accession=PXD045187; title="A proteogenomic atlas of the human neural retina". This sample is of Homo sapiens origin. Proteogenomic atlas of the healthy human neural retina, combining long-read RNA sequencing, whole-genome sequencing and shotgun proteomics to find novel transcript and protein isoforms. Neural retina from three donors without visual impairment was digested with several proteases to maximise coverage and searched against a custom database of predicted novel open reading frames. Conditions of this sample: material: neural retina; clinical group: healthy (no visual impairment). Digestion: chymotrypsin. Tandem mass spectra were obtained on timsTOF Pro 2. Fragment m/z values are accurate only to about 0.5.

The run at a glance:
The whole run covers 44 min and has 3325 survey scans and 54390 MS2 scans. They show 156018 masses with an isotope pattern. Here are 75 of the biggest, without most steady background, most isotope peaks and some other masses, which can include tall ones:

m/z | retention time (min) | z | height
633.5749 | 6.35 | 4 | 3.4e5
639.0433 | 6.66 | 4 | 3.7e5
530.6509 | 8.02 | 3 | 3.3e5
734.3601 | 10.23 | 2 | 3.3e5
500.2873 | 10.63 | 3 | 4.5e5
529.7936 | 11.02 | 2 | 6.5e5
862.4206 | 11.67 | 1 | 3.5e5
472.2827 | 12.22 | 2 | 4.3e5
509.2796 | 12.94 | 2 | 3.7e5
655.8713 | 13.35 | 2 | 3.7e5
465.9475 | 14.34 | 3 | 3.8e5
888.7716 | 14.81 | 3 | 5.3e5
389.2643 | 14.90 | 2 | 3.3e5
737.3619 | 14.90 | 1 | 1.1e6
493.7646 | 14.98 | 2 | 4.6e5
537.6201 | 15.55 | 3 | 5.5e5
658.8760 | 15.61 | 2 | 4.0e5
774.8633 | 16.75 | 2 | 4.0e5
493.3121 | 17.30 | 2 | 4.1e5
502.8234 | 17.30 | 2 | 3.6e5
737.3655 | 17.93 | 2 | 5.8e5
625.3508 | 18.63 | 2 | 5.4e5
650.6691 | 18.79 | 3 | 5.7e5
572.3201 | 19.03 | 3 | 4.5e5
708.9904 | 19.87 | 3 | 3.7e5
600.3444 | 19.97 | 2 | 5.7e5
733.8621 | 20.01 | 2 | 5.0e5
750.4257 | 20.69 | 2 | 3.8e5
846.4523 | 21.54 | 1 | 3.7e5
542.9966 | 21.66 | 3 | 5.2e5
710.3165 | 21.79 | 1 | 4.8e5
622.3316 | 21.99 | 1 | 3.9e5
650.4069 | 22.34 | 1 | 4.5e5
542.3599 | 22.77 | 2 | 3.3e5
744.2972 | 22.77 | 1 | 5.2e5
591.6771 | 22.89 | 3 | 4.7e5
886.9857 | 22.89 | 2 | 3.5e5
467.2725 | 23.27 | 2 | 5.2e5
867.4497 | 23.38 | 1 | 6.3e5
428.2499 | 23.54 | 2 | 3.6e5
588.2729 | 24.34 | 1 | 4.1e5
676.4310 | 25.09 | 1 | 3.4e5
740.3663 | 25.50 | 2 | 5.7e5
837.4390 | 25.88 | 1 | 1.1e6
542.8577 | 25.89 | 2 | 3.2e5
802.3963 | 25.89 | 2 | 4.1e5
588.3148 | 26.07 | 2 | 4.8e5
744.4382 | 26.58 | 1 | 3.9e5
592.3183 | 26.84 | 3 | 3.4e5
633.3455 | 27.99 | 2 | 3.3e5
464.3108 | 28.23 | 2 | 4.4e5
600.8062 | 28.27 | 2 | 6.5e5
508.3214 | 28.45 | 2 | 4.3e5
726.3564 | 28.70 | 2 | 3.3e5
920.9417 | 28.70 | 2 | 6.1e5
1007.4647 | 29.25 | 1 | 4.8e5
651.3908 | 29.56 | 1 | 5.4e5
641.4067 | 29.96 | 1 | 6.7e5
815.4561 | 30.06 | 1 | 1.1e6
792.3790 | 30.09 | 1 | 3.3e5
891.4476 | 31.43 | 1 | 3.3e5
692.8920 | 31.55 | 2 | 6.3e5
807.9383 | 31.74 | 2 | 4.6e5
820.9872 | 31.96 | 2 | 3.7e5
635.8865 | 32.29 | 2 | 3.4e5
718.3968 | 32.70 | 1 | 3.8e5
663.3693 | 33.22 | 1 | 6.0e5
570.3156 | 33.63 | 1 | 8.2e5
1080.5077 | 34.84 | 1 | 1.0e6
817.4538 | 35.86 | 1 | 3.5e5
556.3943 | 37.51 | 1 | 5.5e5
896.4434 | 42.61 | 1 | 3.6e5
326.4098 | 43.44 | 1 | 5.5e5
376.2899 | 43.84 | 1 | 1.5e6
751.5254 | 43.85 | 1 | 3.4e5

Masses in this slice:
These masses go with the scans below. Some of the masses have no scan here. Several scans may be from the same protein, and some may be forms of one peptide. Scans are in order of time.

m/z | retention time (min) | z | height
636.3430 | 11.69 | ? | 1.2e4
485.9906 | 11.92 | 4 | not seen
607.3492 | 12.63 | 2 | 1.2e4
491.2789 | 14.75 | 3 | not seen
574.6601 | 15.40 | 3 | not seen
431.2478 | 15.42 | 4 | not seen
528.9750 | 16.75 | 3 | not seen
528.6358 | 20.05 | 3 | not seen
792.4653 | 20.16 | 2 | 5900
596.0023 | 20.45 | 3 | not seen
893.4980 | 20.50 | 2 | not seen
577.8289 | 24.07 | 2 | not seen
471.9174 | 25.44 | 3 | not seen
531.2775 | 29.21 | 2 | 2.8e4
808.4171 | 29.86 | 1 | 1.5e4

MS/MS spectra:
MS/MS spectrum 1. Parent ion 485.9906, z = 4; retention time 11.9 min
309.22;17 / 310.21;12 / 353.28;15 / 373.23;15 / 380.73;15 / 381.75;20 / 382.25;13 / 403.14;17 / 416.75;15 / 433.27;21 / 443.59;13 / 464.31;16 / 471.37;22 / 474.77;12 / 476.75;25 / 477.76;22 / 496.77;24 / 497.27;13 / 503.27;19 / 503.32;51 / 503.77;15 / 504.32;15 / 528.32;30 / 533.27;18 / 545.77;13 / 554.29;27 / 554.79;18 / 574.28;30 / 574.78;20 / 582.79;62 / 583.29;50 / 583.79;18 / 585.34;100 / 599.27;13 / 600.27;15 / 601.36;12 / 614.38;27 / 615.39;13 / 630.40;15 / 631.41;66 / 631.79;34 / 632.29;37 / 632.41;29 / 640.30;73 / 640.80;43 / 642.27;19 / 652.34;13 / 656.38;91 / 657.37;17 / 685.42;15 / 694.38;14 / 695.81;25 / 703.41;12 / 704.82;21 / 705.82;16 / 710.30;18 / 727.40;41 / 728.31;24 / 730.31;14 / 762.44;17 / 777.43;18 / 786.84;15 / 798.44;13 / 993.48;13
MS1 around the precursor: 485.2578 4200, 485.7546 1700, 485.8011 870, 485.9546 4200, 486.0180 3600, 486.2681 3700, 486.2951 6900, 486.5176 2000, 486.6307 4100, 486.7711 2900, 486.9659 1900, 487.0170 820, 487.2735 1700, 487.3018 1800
Explained peaks: no ion series assigned
Sequences that fit: unassigned

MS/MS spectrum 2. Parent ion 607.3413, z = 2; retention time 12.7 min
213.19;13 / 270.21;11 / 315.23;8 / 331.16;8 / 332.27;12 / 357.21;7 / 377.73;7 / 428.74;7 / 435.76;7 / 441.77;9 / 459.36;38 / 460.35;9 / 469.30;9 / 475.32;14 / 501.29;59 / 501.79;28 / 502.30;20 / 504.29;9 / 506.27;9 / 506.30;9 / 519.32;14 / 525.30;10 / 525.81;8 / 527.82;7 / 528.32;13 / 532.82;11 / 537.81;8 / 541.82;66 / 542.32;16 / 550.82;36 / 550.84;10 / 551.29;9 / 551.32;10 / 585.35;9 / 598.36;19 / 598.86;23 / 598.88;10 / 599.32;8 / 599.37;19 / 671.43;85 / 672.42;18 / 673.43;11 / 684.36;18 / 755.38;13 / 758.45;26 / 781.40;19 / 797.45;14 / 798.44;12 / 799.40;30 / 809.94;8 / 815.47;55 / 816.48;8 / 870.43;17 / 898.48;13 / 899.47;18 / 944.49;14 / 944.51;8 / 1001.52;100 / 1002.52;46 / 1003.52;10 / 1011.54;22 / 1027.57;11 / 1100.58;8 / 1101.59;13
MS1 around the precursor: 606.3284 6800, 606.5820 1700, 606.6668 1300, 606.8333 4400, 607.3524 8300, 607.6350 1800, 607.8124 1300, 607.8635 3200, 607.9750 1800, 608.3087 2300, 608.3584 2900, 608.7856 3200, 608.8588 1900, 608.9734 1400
Explained peaks: 331.16 y3 +KAL | 459.36 y4 +K | 671.43 y6 +PD | 758.45 y7 +S | 815.47 y8 +G | 944.49 y9 +E | 1001.52 y10 +G | 501.29 y10²⁺ | 1100.58 y11 +V | 550.82 y11²⁺ | 213.19 b2 +LV | 270.21 b3 +G | 755.38 b8 | 1011.54 b10 +KK | 797.45 y8-H2O | 525.30 b6-H2O | 541.82 b11²⁺ or y11-H2O²⁺ | 598.36 precursor-H2O²⁺ | 460.35 y4 isotope | 672.42 y6 isotope | 816.48 y8 isotope | 1002.52 y10 isotope
Sequences that fit:
#1 LVGEGSPDKKAL - high
Protein: Tubby-related protein 1 (TULP1, O00294)

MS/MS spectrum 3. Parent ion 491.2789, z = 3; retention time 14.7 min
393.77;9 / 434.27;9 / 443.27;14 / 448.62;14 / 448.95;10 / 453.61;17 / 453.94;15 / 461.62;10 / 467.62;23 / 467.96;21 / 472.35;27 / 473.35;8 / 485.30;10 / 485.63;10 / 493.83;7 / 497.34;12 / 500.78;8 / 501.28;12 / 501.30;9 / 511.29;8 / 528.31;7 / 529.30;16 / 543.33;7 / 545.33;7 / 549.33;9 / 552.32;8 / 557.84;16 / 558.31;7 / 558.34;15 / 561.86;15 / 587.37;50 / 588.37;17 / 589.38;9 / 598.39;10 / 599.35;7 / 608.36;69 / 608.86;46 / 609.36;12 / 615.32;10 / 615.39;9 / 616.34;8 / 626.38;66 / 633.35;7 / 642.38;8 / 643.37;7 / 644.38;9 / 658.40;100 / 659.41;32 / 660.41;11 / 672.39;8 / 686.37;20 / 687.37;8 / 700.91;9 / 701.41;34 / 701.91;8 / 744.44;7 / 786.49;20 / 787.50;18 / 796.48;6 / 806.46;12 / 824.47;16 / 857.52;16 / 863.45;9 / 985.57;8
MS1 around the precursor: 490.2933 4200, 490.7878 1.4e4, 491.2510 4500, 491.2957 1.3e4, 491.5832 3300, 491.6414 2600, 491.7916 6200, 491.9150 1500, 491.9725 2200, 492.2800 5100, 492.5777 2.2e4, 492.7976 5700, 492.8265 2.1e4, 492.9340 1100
Explained peaks: 472.35 y4 | 587.37 y5 +D | 658.40 y6 +A | 786.49 y7 +K | 393.77 y7²⁺ | 857.52 y8 +A | 985.57 y9 +Q | 558.31 y10²⁺ +E | 608.36 y11²⁺ +T | 672.39 y12²⁺ +K | 700.91 y13²⁺ +G | 615.32 b6 | 686.37 b7 +A | 443.27 b9²⁺ +KA | 500.78 b10²⁺ +D | 796.48 b8-H2O | 485.63 precursor-H2O³⁺ | 473.35 y4 isotope | 588.37 y5 isotope | 659.41 y6 isotope | 687.37 b7 isotope
Sequences that fit:
#1 AGKTEQAKADLARL - high
Protein: 28 kDa heat- and acid-stable phosphoprotein (PDAP1, Q13442)

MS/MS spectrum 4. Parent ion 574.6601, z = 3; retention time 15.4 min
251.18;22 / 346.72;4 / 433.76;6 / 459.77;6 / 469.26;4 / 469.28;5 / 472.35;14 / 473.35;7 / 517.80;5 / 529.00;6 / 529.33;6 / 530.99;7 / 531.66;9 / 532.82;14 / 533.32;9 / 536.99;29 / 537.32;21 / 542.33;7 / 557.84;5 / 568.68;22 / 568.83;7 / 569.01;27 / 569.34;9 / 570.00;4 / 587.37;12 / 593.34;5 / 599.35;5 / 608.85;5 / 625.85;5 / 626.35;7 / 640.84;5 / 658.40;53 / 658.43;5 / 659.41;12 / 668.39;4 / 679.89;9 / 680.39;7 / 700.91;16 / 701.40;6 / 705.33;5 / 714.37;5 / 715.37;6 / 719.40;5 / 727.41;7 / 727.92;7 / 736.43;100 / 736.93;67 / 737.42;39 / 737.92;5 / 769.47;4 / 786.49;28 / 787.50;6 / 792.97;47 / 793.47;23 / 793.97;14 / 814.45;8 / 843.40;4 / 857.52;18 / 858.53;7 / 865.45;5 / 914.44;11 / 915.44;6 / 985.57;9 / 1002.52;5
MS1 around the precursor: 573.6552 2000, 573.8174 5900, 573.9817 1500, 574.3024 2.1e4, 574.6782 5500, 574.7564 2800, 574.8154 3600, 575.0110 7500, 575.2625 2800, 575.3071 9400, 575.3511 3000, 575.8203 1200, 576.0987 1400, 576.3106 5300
Relative to scan 3, the neutral mass is about 250.14 Da heavier. The peaks in common include that scan's y4, y5, y6, y7, y8, y9, y10²⁺ and y13²⁺. Shifted by that mass, divided by the ion's charge: that scan's b6 to 865.45 (b8 here), b10²⁺ to 625.85 (b12²⁺ here).
Explained peaks: 472.35 y4 | 587.37 y5 +D | 658.40 y6 +A | 786.49 y7 +K | 857.52 y8 +A | 985.57 y9 +Q | 557.84 y10²⁺ +E | 700.91 y13²⁺ +GKT | 736.43 y14²⁺ +A | 792.97 y15²⁺ +L | 251.18 b2 +HL | 865.45 b8 | 532.82 b10²⁺ +AK | 625.85 b12²⁺ +AD | 769.47 y7-NH3 | 719.40 b7-H2O | 787.50 y7 isotope | 858.53 y8 isotope
Sequences that fit:
#1 HLAGKTEQAKADLARL - high
Protein: 28 kDa heat- and acid-stable phosphoprotein (PDAP1, Q13442)

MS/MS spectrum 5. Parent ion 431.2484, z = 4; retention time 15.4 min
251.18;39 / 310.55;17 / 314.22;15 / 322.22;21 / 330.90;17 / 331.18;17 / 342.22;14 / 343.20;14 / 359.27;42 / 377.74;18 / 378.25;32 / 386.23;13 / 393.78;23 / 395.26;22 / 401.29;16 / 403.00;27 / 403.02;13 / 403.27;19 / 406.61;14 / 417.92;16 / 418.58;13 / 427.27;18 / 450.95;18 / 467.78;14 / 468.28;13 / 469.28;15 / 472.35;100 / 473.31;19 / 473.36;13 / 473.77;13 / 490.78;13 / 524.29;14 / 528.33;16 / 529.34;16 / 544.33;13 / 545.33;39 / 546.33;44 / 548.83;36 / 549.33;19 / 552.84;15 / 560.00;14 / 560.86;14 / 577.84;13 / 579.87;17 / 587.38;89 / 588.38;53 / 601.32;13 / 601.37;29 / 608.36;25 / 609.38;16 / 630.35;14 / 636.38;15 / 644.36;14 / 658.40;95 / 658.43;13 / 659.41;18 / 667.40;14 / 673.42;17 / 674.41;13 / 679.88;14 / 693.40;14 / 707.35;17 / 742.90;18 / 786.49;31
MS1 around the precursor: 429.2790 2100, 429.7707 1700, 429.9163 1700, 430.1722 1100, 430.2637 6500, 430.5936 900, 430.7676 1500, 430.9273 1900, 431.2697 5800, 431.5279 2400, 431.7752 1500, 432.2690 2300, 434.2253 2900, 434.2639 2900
Same neutral mass as scan 4, at another charge and at about the same time. Recurring here: scan 4's b2, y4, y5, y6 and y7.
Explained peaks: 359.27 y3 +ARL | 472.35 y4 +L | 587.38 y5 +D | 658.40 y6 +A | 786.49 y7 +K | 251.18 b2 +HL | 322.22 b3 +A | 342.22 y3-NH3 | 608.36 b6 or y11²⁺ | 473.31 y4 isotope
Sequences that fit:
#1 HLAGKTEQAKADLARL - high
Protein: 28 kDa heat- and acid-stable phosphoprotein (PDAP1, Q13442)

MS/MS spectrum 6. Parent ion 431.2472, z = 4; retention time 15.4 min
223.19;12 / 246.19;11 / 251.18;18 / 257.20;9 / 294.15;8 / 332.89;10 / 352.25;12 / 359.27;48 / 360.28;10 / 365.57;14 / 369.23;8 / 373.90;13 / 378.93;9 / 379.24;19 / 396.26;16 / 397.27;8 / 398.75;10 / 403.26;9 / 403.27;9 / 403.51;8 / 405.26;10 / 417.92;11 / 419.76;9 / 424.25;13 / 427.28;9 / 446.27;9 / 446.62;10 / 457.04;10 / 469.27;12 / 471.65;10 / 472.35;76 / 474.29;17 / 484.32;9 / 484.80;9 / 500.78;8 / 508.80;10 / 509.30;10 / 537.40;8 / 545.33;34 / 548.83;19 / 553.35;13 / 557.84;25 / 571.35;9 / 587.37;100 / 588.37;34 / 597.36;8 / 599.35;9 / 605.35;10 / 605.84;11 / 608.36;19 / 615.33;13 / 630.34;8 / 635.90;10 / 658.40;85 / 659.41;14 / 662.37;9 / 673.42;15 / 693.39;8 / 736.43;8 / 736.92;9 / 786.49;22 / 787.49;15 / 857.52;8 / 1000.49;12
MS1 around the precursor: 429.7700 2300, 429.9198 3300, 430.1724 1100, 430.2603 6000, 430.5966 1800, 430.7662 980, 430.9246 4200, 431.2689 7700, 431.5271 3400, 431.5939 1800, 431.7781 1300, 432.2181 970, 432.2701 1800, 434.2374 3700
The same neutral mass as scan 4, in a different charge state and at about the same time. Shared peaks include scan 4's b2, y4, y5, y6, y7, y8, y10²⁺ and y14²⁺.
Explained peaks: 359.27 y3 +ARL | 472.35 y4 +L | 587.37 y5 +D | 658.40 y6 +A | 786.49 y7 +K | 857.52 y8 +A | 557.84 y10²⁺ +EQ | 736.43 y14²⁺ | 251.18 b2 +HL | 379.24 b4 +AG | 369.23 b7²⁺ +KTE | 223.19 a2 | 608.36 b6 or y11²⁺ | 360.28 y3 isotope | 588.37 y5 isotope | 659.41 y6 isotope
Sequences that fit:
#1 HLAGKTEQAKADLARL - high
Protein: 28 kDa heat- and acid-stable phosphoprotein (PDAP1, Q13442)

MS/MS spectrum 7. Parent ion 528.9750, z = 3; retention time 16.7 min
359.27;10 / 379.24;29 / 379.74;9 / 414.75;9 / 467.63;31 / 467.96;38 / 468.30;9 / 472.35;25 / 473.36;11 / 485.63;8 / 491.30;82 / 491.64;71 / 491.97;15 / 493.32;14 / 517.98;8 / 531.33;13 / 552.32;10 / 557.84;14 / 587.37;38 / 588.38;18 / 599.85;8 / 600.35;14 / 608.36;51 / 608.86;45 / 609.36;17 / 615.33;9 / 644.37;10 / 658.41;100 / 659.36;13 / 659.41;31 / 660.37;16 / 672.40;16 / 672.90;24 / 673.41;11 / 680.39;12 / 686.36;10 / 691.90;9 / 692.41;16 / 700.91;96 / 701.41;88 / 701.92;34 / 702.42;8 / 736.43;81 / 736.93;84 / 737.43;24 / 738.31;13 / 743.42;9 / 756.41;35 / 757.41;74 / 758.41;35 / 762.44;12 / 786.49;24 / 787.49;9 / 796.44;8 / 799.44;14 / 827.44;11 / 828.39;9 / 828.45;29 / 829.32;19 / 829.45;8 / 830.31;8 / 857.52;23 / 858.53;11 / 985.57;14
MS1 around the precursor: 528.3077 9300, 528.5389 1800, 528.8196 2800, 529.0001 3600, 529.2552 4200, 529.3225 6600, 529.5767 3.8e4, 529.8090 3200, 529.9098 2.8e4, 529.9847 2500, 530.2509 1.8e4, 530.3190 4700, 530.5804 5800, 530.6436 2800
Relative to scan 3, this peptide measures about 113.09 Da heavier. Recurring here: scan 3's y5, y6, y7, y8, y9, y11²⁺, y12²⁺ and y13²⁺. Shifted by that mass: that scan's b7 to 799.44 (b8 here).
Explained peaks: 359.27 y3 +ARL | 472.35 y4 +L | 587.37 y5 +D | 658.41 y6 +A | 786.49 y7 +K | 857.52 y8 +A | 985.57 y9 +Q | 493.32 y9²⁺ | 608.36 y11²⁺ +TE | 672.40 y12²⁺ +K | 700.91 y13²⁺ +G | 467.96 y13³⁺ | 736.43 y14²⁺ +A | 491.64 y14³⁺ | 600.35 b6 | 799.44 b8 +QA | 588.38 y5 isotope | 659.36 y6 isotope | 787.49 y7 isotope | 858.53 y8 isotope
Sequences that fit:
#1 LAGKTEQAKADLARL - high
Protein: 28 kDa heat- and acid-stable phosphoprotein (PDAP1, Q13442)

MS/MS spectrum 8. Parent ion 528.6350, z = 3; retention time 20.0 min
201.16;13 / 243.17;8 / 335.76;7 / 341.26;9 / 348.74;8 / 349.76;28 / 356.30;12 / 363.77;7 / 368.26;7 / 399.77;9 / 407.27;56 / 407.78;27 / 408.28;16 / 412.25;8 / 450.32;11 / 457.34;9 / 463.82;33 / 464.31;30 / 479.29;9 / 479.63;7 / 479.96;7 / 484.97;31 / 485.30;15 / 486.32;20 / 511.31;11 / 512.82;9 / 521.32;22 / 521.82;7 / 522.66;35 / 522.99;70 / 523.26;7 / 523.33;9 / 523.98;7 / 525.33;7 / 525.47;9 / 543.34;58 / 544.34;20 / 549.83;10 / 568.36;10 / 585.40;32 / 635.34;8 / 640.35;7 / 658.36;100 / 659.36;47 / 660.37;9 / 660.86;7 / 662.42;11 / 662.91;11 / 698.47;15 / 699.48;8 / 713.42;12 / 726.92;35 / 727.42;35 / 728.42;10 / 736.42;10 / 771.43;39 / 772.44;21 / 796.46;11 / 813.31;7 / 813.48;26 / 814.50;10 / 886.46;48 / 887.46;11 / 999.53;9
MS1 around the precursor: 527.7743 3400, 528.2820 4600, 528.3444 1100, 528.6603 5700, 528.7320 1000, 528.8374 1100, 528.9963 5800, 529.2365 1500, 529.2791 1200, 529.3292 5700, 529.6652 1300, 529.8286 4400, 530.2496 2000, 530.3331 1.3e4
Explained peaks: 486.32 y4 | 543.34 y5 +G | 658.36 y6 +D | 771.43 y7 +L | 886.46 y8 +D | 999.53 y9 +L | 356.30 b3 +KKV | 457.34 b4 +T | 585.40 b5 +Q | 698.47 b6 +L | 349.76 b6²⁺ | 813.48 b7 +D | 407.27 b7²⁺ | 463.82 b8²⁺ +L | 521.32 b9²⁺ +D | 549.83 b10²⁺ +G | 662.42 b12²⁺ +PK | 726.92 b13²⁺ +E | 484.97 b13³⁺ | 243.17 y2-H2O | 525.33 y5-H2O | 640.35 y6-H2O | 568.36 b5-NH3 | 522.99 precursor-H2O³⁺ | 544.34 y5 isotope | 659.36 y6 isotope | 699.48 b6 isotope | 772.44 y7 isotope | 814.50 b7 isotope | 887.46 y8 isotope
Sequences that fit:
#1 KKVTQLDLDGPKEL - high
Protein: 28 kDa heat- and acid-stable phosphoprotein (PDAP1, Q13442)

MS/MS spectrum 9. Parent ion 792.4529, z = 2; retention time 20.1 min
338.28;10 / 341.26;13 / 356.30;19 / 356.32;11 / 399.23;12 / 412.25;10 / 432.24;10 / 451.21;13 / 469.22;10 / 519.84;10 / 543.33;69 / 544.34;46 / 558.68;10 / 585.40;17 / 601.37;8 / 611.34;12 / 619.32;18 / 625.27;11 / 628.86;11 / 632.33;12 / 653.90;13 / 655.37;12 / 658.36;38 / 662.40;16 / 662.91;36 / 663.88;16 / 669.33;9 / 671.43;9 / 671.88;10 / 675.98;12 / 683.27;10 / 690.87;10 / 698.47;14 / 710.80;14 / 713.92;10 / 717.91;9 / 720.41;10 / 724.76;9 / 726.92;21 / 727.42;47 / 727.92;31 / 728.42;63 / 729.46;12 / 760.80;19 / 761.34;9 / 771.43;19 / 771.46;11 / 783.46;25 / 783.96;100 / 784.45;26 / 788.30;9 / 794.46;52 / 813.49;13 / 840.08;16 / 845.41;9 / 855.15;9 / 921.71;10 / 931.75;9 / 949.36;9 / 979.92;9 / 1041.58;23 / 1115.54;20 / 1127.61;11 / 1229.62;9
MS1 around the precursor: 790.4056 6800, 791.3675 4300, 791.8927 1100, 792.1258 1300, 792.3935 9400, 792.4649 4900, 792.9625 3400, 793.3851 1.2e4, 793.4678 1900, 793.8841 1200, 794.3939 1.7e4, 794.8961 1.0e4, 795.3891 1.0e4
The same neutral mass as scan 8, at another charge and at about the same time. Recurring here: that scan's b3, b5, b6, b7, y5, y6 and y7.
Explained peaks: 543.33 y5 | 658.36 y6 +D | 771.43 y7 +L | 1127.61 y10 +QLD | 728.42 y13²⁺ +KVT | 356.30 b3 +KKV | 585.40 b5 +TQ | 698.47 b6 +L | 813.49 b7 +D | 1041.58 b9 +LD | 338.28 b3-H2O | 783.46 precursor-H2O²⁺
Sequences that fit:
#1 KKVTQLDLDGPKEL - high
Protein: 28 kDa heat- and acid-stable phosphoprotein (PDAP1, Q13442)

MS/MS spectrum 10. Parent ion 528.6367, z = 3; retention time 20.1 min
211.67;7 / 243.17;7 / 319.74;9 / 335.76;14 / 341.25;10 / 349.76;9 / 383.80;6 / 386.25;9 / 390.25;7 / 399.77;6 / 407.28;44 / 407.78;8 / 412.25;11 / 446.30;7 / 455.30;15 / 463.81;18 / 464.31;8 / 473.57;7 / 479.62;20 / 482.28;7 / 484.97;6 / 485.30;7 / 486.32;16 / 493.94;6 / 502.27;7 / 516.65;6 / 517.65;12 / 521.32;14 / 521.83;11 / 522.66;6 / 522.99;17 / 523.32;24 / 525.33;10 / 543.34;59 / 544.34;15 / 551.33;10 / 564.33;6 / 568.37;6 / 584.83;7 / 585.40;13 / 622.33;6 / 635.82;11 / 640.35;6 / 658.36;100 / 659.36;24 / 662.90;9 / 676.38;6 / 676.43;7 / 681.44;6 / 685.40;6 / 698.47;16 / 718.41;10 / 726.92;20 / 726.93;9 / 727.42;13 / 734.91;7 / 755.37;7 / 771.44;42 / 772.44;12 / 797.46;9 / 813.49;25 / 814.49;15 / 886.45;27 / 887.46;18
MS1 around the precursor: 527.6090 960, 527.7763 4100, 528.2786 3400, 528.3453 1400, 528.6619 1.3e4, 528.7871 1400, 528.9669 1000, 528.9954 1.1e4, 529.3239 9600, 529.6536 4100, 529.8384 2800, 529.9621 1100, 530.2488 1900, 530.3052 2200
The same neutral mass as scan 9, in a different charge state and at about the same time. The peaks in common include scan 9's b5, b6, b7, y5, y6 and y7.
Explained peaks: 486.32 y4 | 543.34 y5 +G | 658.36 y6 +D | 771.44 y7 +L | 386.25 y7²⁺ | 886.45 y8 +D | 564.33 y10²⁺ +QL | 585.40 b5 | 698.47 b6 +L | 349.76 b6²⁺ | 813.49 b7 +D | 407.28 b7²⁺ | 463.81 b8²⁺ +L | 521.32 b9²⁺ +D | 726.92 b13²⁺ | 243.17 y2-H2O | 525.33 y5-H2O | 640.35 y6-H2O | 568.37 b5-NH3 | 681.44 b6-NH3 | 522.99 precursor-H2O³⁺ | 544.34 y5 isotope | 659.36 y6 isotope | 772.44 y7 isotope | 814.49 b7 isotope | 887.46 y8 isotope
Sequences that fit:
#1 KKVTQLDLDGPKEL - high
Protein: 28 kDa heat- and acid-stable phosphoprotein (PDAP1, Q13442)

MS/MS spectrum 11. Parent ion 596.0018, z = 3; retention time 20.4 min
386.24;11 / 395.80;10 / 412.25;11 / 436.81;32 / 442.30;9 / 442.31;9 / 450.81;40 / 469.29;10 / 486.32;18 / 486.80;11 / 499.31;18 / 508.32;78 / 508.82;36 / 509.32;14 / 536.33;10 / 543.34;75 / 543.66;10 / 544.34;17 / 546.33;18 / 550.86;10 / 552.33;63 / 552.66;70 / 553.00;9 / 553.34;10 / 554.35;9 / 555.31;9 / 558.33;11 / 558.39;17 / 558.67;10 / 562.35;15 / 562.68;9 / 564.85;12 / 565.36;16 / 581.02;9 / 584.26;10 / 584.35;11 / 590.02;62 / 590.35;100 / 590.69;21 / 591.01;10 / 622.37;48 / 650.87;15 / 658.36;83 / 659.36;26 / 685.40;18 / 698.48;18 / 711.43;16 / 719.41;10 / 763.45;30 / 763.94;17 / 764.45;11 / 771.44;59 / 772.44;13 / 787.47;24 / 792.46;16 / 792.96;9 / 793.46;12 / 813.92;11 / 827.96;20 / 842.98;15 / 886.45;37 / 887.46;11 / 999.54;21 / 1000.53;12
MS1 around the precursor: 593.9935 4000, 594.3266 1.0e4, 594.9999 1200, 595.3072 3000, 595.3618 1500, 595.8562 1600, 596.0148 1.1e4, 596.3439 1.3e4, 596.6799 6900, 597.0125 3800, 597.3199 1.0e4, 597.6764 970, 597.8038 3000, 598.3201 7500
Compared with scan 9, the neutral mass is about 202.09 Da heavier. Shared peaks include that scan's y5, y6 and y7. Moved by the same mass: that scan's b3 to 558.39 (b5 here), b5 to 787.47 (b7 here).
Explained peaks: 486.32 y4 | 543.34 y5 +G | 658.36 y6 +D | 771.44 y7 +L | 886.45 y8 +D | 999.54 y9 +L | 792.46 y14²⁺ | 842.98 y15²⁺ +T | 558.39 b5 | 787.47 b7 +TQ | 450.81 b8²⁺ +L | 508.32 b9²⁺ +D | 622.37 b11²⁺ +LD | 650.87 b12²⁺ +G | 763.45 b14²⁺ +PK | 827.96 b15²⁺ +E | 552.66 b15³⁺ | 469.29 y4-NH3 | 590.35 precursor-H2O³⁺ | 772.44 y7 isotope | 887.46 y8 isotope | 1000.53 y9 isotope
Sequences that fit:
#1 TTKKVTQLDLDGPKEL - high
Protein: 28 kDa heat- and acid-stable phosphoprotein (PDAP1, Q13442)

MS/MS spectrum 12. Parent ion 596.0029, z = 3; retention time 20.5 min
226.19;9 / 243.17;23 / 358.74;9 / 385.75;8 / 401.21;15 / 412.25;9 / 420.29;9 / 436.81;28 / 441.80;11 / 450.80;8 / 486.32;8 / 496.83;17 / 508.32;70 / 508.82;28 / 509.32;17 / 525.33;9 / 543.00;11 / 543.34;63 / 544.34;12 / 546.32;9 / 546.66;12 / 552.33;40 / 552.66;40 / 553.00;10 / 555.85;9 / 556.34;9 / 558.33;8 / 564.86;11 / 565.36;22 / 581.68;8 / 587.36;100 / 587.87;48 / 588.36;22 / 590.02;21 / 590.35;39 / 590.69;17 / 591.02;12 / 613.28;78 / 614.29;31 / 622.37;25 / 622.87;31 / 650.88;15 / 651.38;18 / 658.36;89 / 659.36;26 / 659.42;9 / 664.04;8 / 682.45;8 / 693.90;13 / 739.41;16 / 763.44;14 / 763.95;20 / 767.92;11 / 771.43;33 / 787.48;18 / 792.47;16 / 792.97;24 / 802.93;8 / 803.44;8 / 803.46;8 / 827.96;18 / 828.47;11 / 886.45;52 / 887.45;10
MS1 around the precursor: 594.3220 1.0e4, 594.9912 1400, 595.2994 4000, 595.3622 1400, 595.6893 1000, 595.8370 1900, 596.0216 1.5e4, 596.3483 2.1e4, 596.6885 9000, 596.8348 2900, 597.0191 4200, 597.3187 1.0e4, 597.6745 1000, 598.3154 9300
The same precursor as scan 11 and at about the same time. The peaks in common include that scan's b15²⁺, b15³⁺, y4, y5, y6, y7, y8 and y14²⁺.
Explained peaks: 486.32 y4 | 543.34 y5 +G | 658.36 y6 +D | 771.43 y7 +L | 886.45 y8 +D | 792.47 y14²⁺ | 558.33 b5 | 787.48 b7 +TQ | 450.80 b8²⁺ +L | 508.32 b9²⁺ +D | 622.37 b11²⁺ +LD | 650.88 b12²⁺ +G | 763.44 b14²⁺ +PK | 827.96 b15²⁺ +E | 552.33 b15³⁺ | 243.17 y2-H2O | 525.33 y5-H2O | 441.80 b8-H2O²⁺ | 590.35 precursor-H2O³⁺ | 544.34 y5 isotope | 887.45 y8 isotope
Sequences that fit:
#1 TTKKVTQLDLDGPKEL - high
Protein: 28 kDa heat- and acid-stable phosphoprotein (PDAP1, Q13442)

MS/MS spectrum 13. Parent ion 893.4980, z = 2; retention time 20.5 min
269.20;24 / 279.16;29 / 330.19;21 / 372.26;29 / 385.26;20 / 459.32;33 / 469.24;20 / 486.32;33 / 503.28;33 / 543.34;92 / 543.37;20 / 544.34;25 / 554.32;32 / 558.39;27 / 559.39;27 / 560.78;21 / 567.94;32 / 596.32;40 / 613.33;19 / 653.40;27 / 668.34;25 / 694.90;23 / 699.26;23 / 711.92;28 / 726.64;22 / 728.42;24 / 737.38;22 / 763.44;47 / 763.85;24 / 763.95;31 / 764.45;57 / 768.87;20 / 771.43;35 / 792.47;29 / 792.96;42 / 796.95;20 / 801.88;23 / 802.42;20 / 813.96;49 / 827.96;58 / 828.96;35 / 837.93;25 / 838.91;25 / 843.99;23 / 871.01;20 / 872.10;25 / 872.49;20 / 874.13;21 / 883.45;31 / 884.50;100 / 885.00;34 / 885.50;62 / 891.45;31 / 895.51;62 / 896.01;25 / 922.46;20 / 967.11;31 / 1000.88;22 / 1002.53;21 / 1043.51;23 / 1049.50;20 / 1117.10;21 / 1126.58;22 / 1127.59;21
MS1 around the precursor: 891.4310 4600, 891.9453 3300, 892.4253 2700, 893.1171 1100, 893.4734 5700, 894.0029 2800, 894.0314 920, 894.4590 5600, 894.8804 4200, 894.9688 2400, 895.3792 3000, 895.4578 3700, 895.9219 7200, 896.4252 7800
The same neutral mass as scan 11, at another charge and at about the same time. Recurring here: scan 11's b5, b14²⁺, b15²⁺, y4, y5, y7 and y14²⁺.
Explained peaks: 486.32 y4 | 543.34 y5 +G | 771.43 y7 +LD | 728.42 y13²⁺ | 792.47 y14²⁺ +K | 459.32 b4 | 558.39 b5 +V | 763.44 b14²⁺ | 827.96 b15²⁺ +E | 372.26 y3-NH3 | 469.24 y4-NH3 | 884.50 precursor-H2O²⁺
Sequences that fit:
#1 TTKKVTQLDLDGPKEL - high
Protein: 28 kDa heat- and acid-stable phosphoprotein (PDAP1, Q13442)

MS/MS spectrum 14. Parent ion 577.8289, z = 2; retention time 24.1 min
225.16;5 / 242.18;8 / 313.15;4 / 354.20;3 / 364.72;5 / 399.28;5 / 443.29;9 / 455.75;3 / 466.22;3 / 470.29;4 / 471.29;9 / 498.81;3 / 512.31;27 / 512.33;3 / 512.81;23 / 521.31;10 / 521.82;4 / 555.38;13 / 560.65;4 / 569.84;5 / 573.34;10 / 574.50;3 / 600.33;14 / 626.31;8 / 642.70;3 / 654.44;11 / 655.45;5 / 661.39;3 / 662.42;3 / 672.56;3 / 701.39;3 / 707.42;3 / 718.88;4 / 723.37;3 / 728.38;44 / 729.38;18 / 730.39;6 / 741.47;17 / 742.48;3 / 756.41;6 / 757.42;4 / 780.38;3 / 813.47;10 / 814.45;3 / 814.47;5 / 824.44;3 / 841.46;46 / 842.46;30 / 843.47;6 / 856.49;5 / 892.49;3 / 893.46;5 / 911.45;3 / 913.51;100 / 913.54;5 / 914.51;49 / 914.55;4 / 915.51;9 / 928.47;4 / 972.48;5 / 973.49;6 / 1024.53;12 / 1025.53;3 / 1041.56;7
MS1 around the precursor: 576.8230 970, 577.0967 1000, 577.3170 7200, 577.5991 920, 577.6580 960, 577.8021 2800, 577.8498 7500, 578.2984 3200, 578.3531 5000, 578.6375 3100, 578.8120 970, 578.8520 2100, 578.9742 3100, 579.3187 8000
Explained peaks: 399.28 y4 | 555.38 y5 +R | 654.44 y6 +V | 741.47 y7 +S | 856.49 y8 +D | 913.51 y9 +G | 1041.56 y10 +Q | 521.31 y10²⁺ | 242.18 b2 +IQ | 600.33 b6 | 756.41 b7 +R | 723.37 y7-H2O | 1024.53 y10-NH3 | 225.16 b2-NH3 | 892.49 b9-H2O | 893.46 b9-NH3 | 728.38 a7 | 512.31 b10²⁺ or y10-H2O²⁺ | 655.45 y6 isotope | 742.48 y7 isotope | 1025.53 y10-NH3 isotope
Sequences that fit:
#1 IQGDSVRPGIL - high
Protein: Ubiquitin-related modifier 1 (URM1, Q9BTM9)

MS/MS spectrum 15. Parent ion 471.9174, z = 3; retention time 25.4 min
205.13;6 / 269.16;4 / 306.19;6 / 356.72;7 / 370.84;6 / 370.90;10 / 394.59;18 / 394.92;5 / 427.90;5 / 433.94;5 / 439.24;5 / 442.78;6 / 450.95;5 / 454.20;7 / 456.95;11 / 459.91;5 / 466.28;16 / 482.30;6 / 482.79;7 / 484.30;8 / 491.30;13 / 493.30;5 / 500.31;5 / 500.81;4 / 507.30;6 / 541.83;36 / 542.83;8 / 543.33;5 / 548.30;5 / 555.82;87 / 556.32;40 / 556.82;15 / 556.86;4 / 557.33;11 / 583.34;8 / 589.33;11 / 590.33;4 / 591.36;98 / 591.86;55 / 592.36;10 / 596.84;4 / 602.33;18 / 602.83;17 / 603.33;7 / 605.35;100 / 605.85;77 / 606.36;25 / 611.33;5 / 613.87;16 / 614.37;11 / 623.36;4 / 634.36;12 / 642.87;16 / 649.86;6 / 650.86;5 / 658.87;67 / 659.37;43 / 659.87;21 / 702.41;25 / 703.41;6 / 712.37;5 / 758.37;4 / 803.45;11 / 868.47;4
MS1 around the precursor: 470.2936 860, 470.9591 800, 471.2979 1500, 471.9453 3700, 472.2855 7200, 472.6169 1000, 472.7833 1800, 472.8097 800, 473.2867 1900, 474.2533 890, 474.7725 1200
Explained peaks: 205.13 y1 +W | 589.33 y4 +REV | 702.41 y5 +L | 803.45 y6 +T | 602.33 y9²⁺ +RDE | 658.87 y10²⁺ +L | 482.30 b4 | 611.33 b5 +E | 306.19 b5²⁺ | 712.37 b6 +T | 356.72 b6²⁺ | 491.30 b8²⁺ +LR | 555.82 b9²⁺ +E | 605.35 b10²⁺ +V | 466.28 precursor-H2O³⁺ | 590.33 y4 isotope | 703.41 y5 isotope
Sequences that fit:
#1 PLRDETLREVW - high
Protein: Tubby-related protein 1 (TULP1, O00294)

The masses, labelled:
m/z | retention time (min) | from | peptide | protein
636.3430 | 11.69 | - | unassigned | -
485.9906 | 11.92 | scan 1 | unassigned | -
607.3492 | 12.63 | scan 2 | LVGEGSPDKKAL | TULP1
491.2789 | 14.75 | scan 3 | AGKTEQAKADLARL | PDAP1
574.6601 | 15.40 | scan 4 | HLAGKTEQAKADLARL | PDAP1
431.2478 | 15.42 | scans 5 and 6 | HLAGKTEQAKADLARL | PDAP1
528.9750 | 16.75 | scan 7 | LAGKTEQAKADLARL | PDAP1
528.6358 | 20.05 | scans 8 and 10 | KKVTQLDLDGPKEL | PDAP1
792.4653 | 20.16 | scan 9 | KKVTQLDLDGPKEL | PDAP1
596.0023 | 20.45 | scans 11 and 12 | TTKKVTQLDLDGPKEL | PDAP1
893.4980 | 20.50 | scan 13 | TTKKVTQLDLDGPKEL | PDAP1
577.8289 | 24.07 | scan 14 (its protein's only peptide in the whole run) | IQGDSVRPGIL | URM1 (rests on one peptide)
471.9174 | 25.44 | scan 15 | PLRDETLREVW | TULP1
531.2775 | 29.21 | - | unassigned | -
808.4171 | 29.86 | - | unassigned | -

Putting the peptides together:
- Scans 2 and 15: 2 peptides of Tubby-related protein 1 (TULP1, O00294). These scans cover residues 2-12 and 225-236 of its 542 residues.
- Scans 3, 4, 5, 6, 7, 8, 9, 10, 11, 12 and 13: 5 peptides of 28 kDa heat- and acid-stable phosphoprotein (PDAP1, Q13442). These scans cover residues 92-107 and 128-143 of its 181 residues.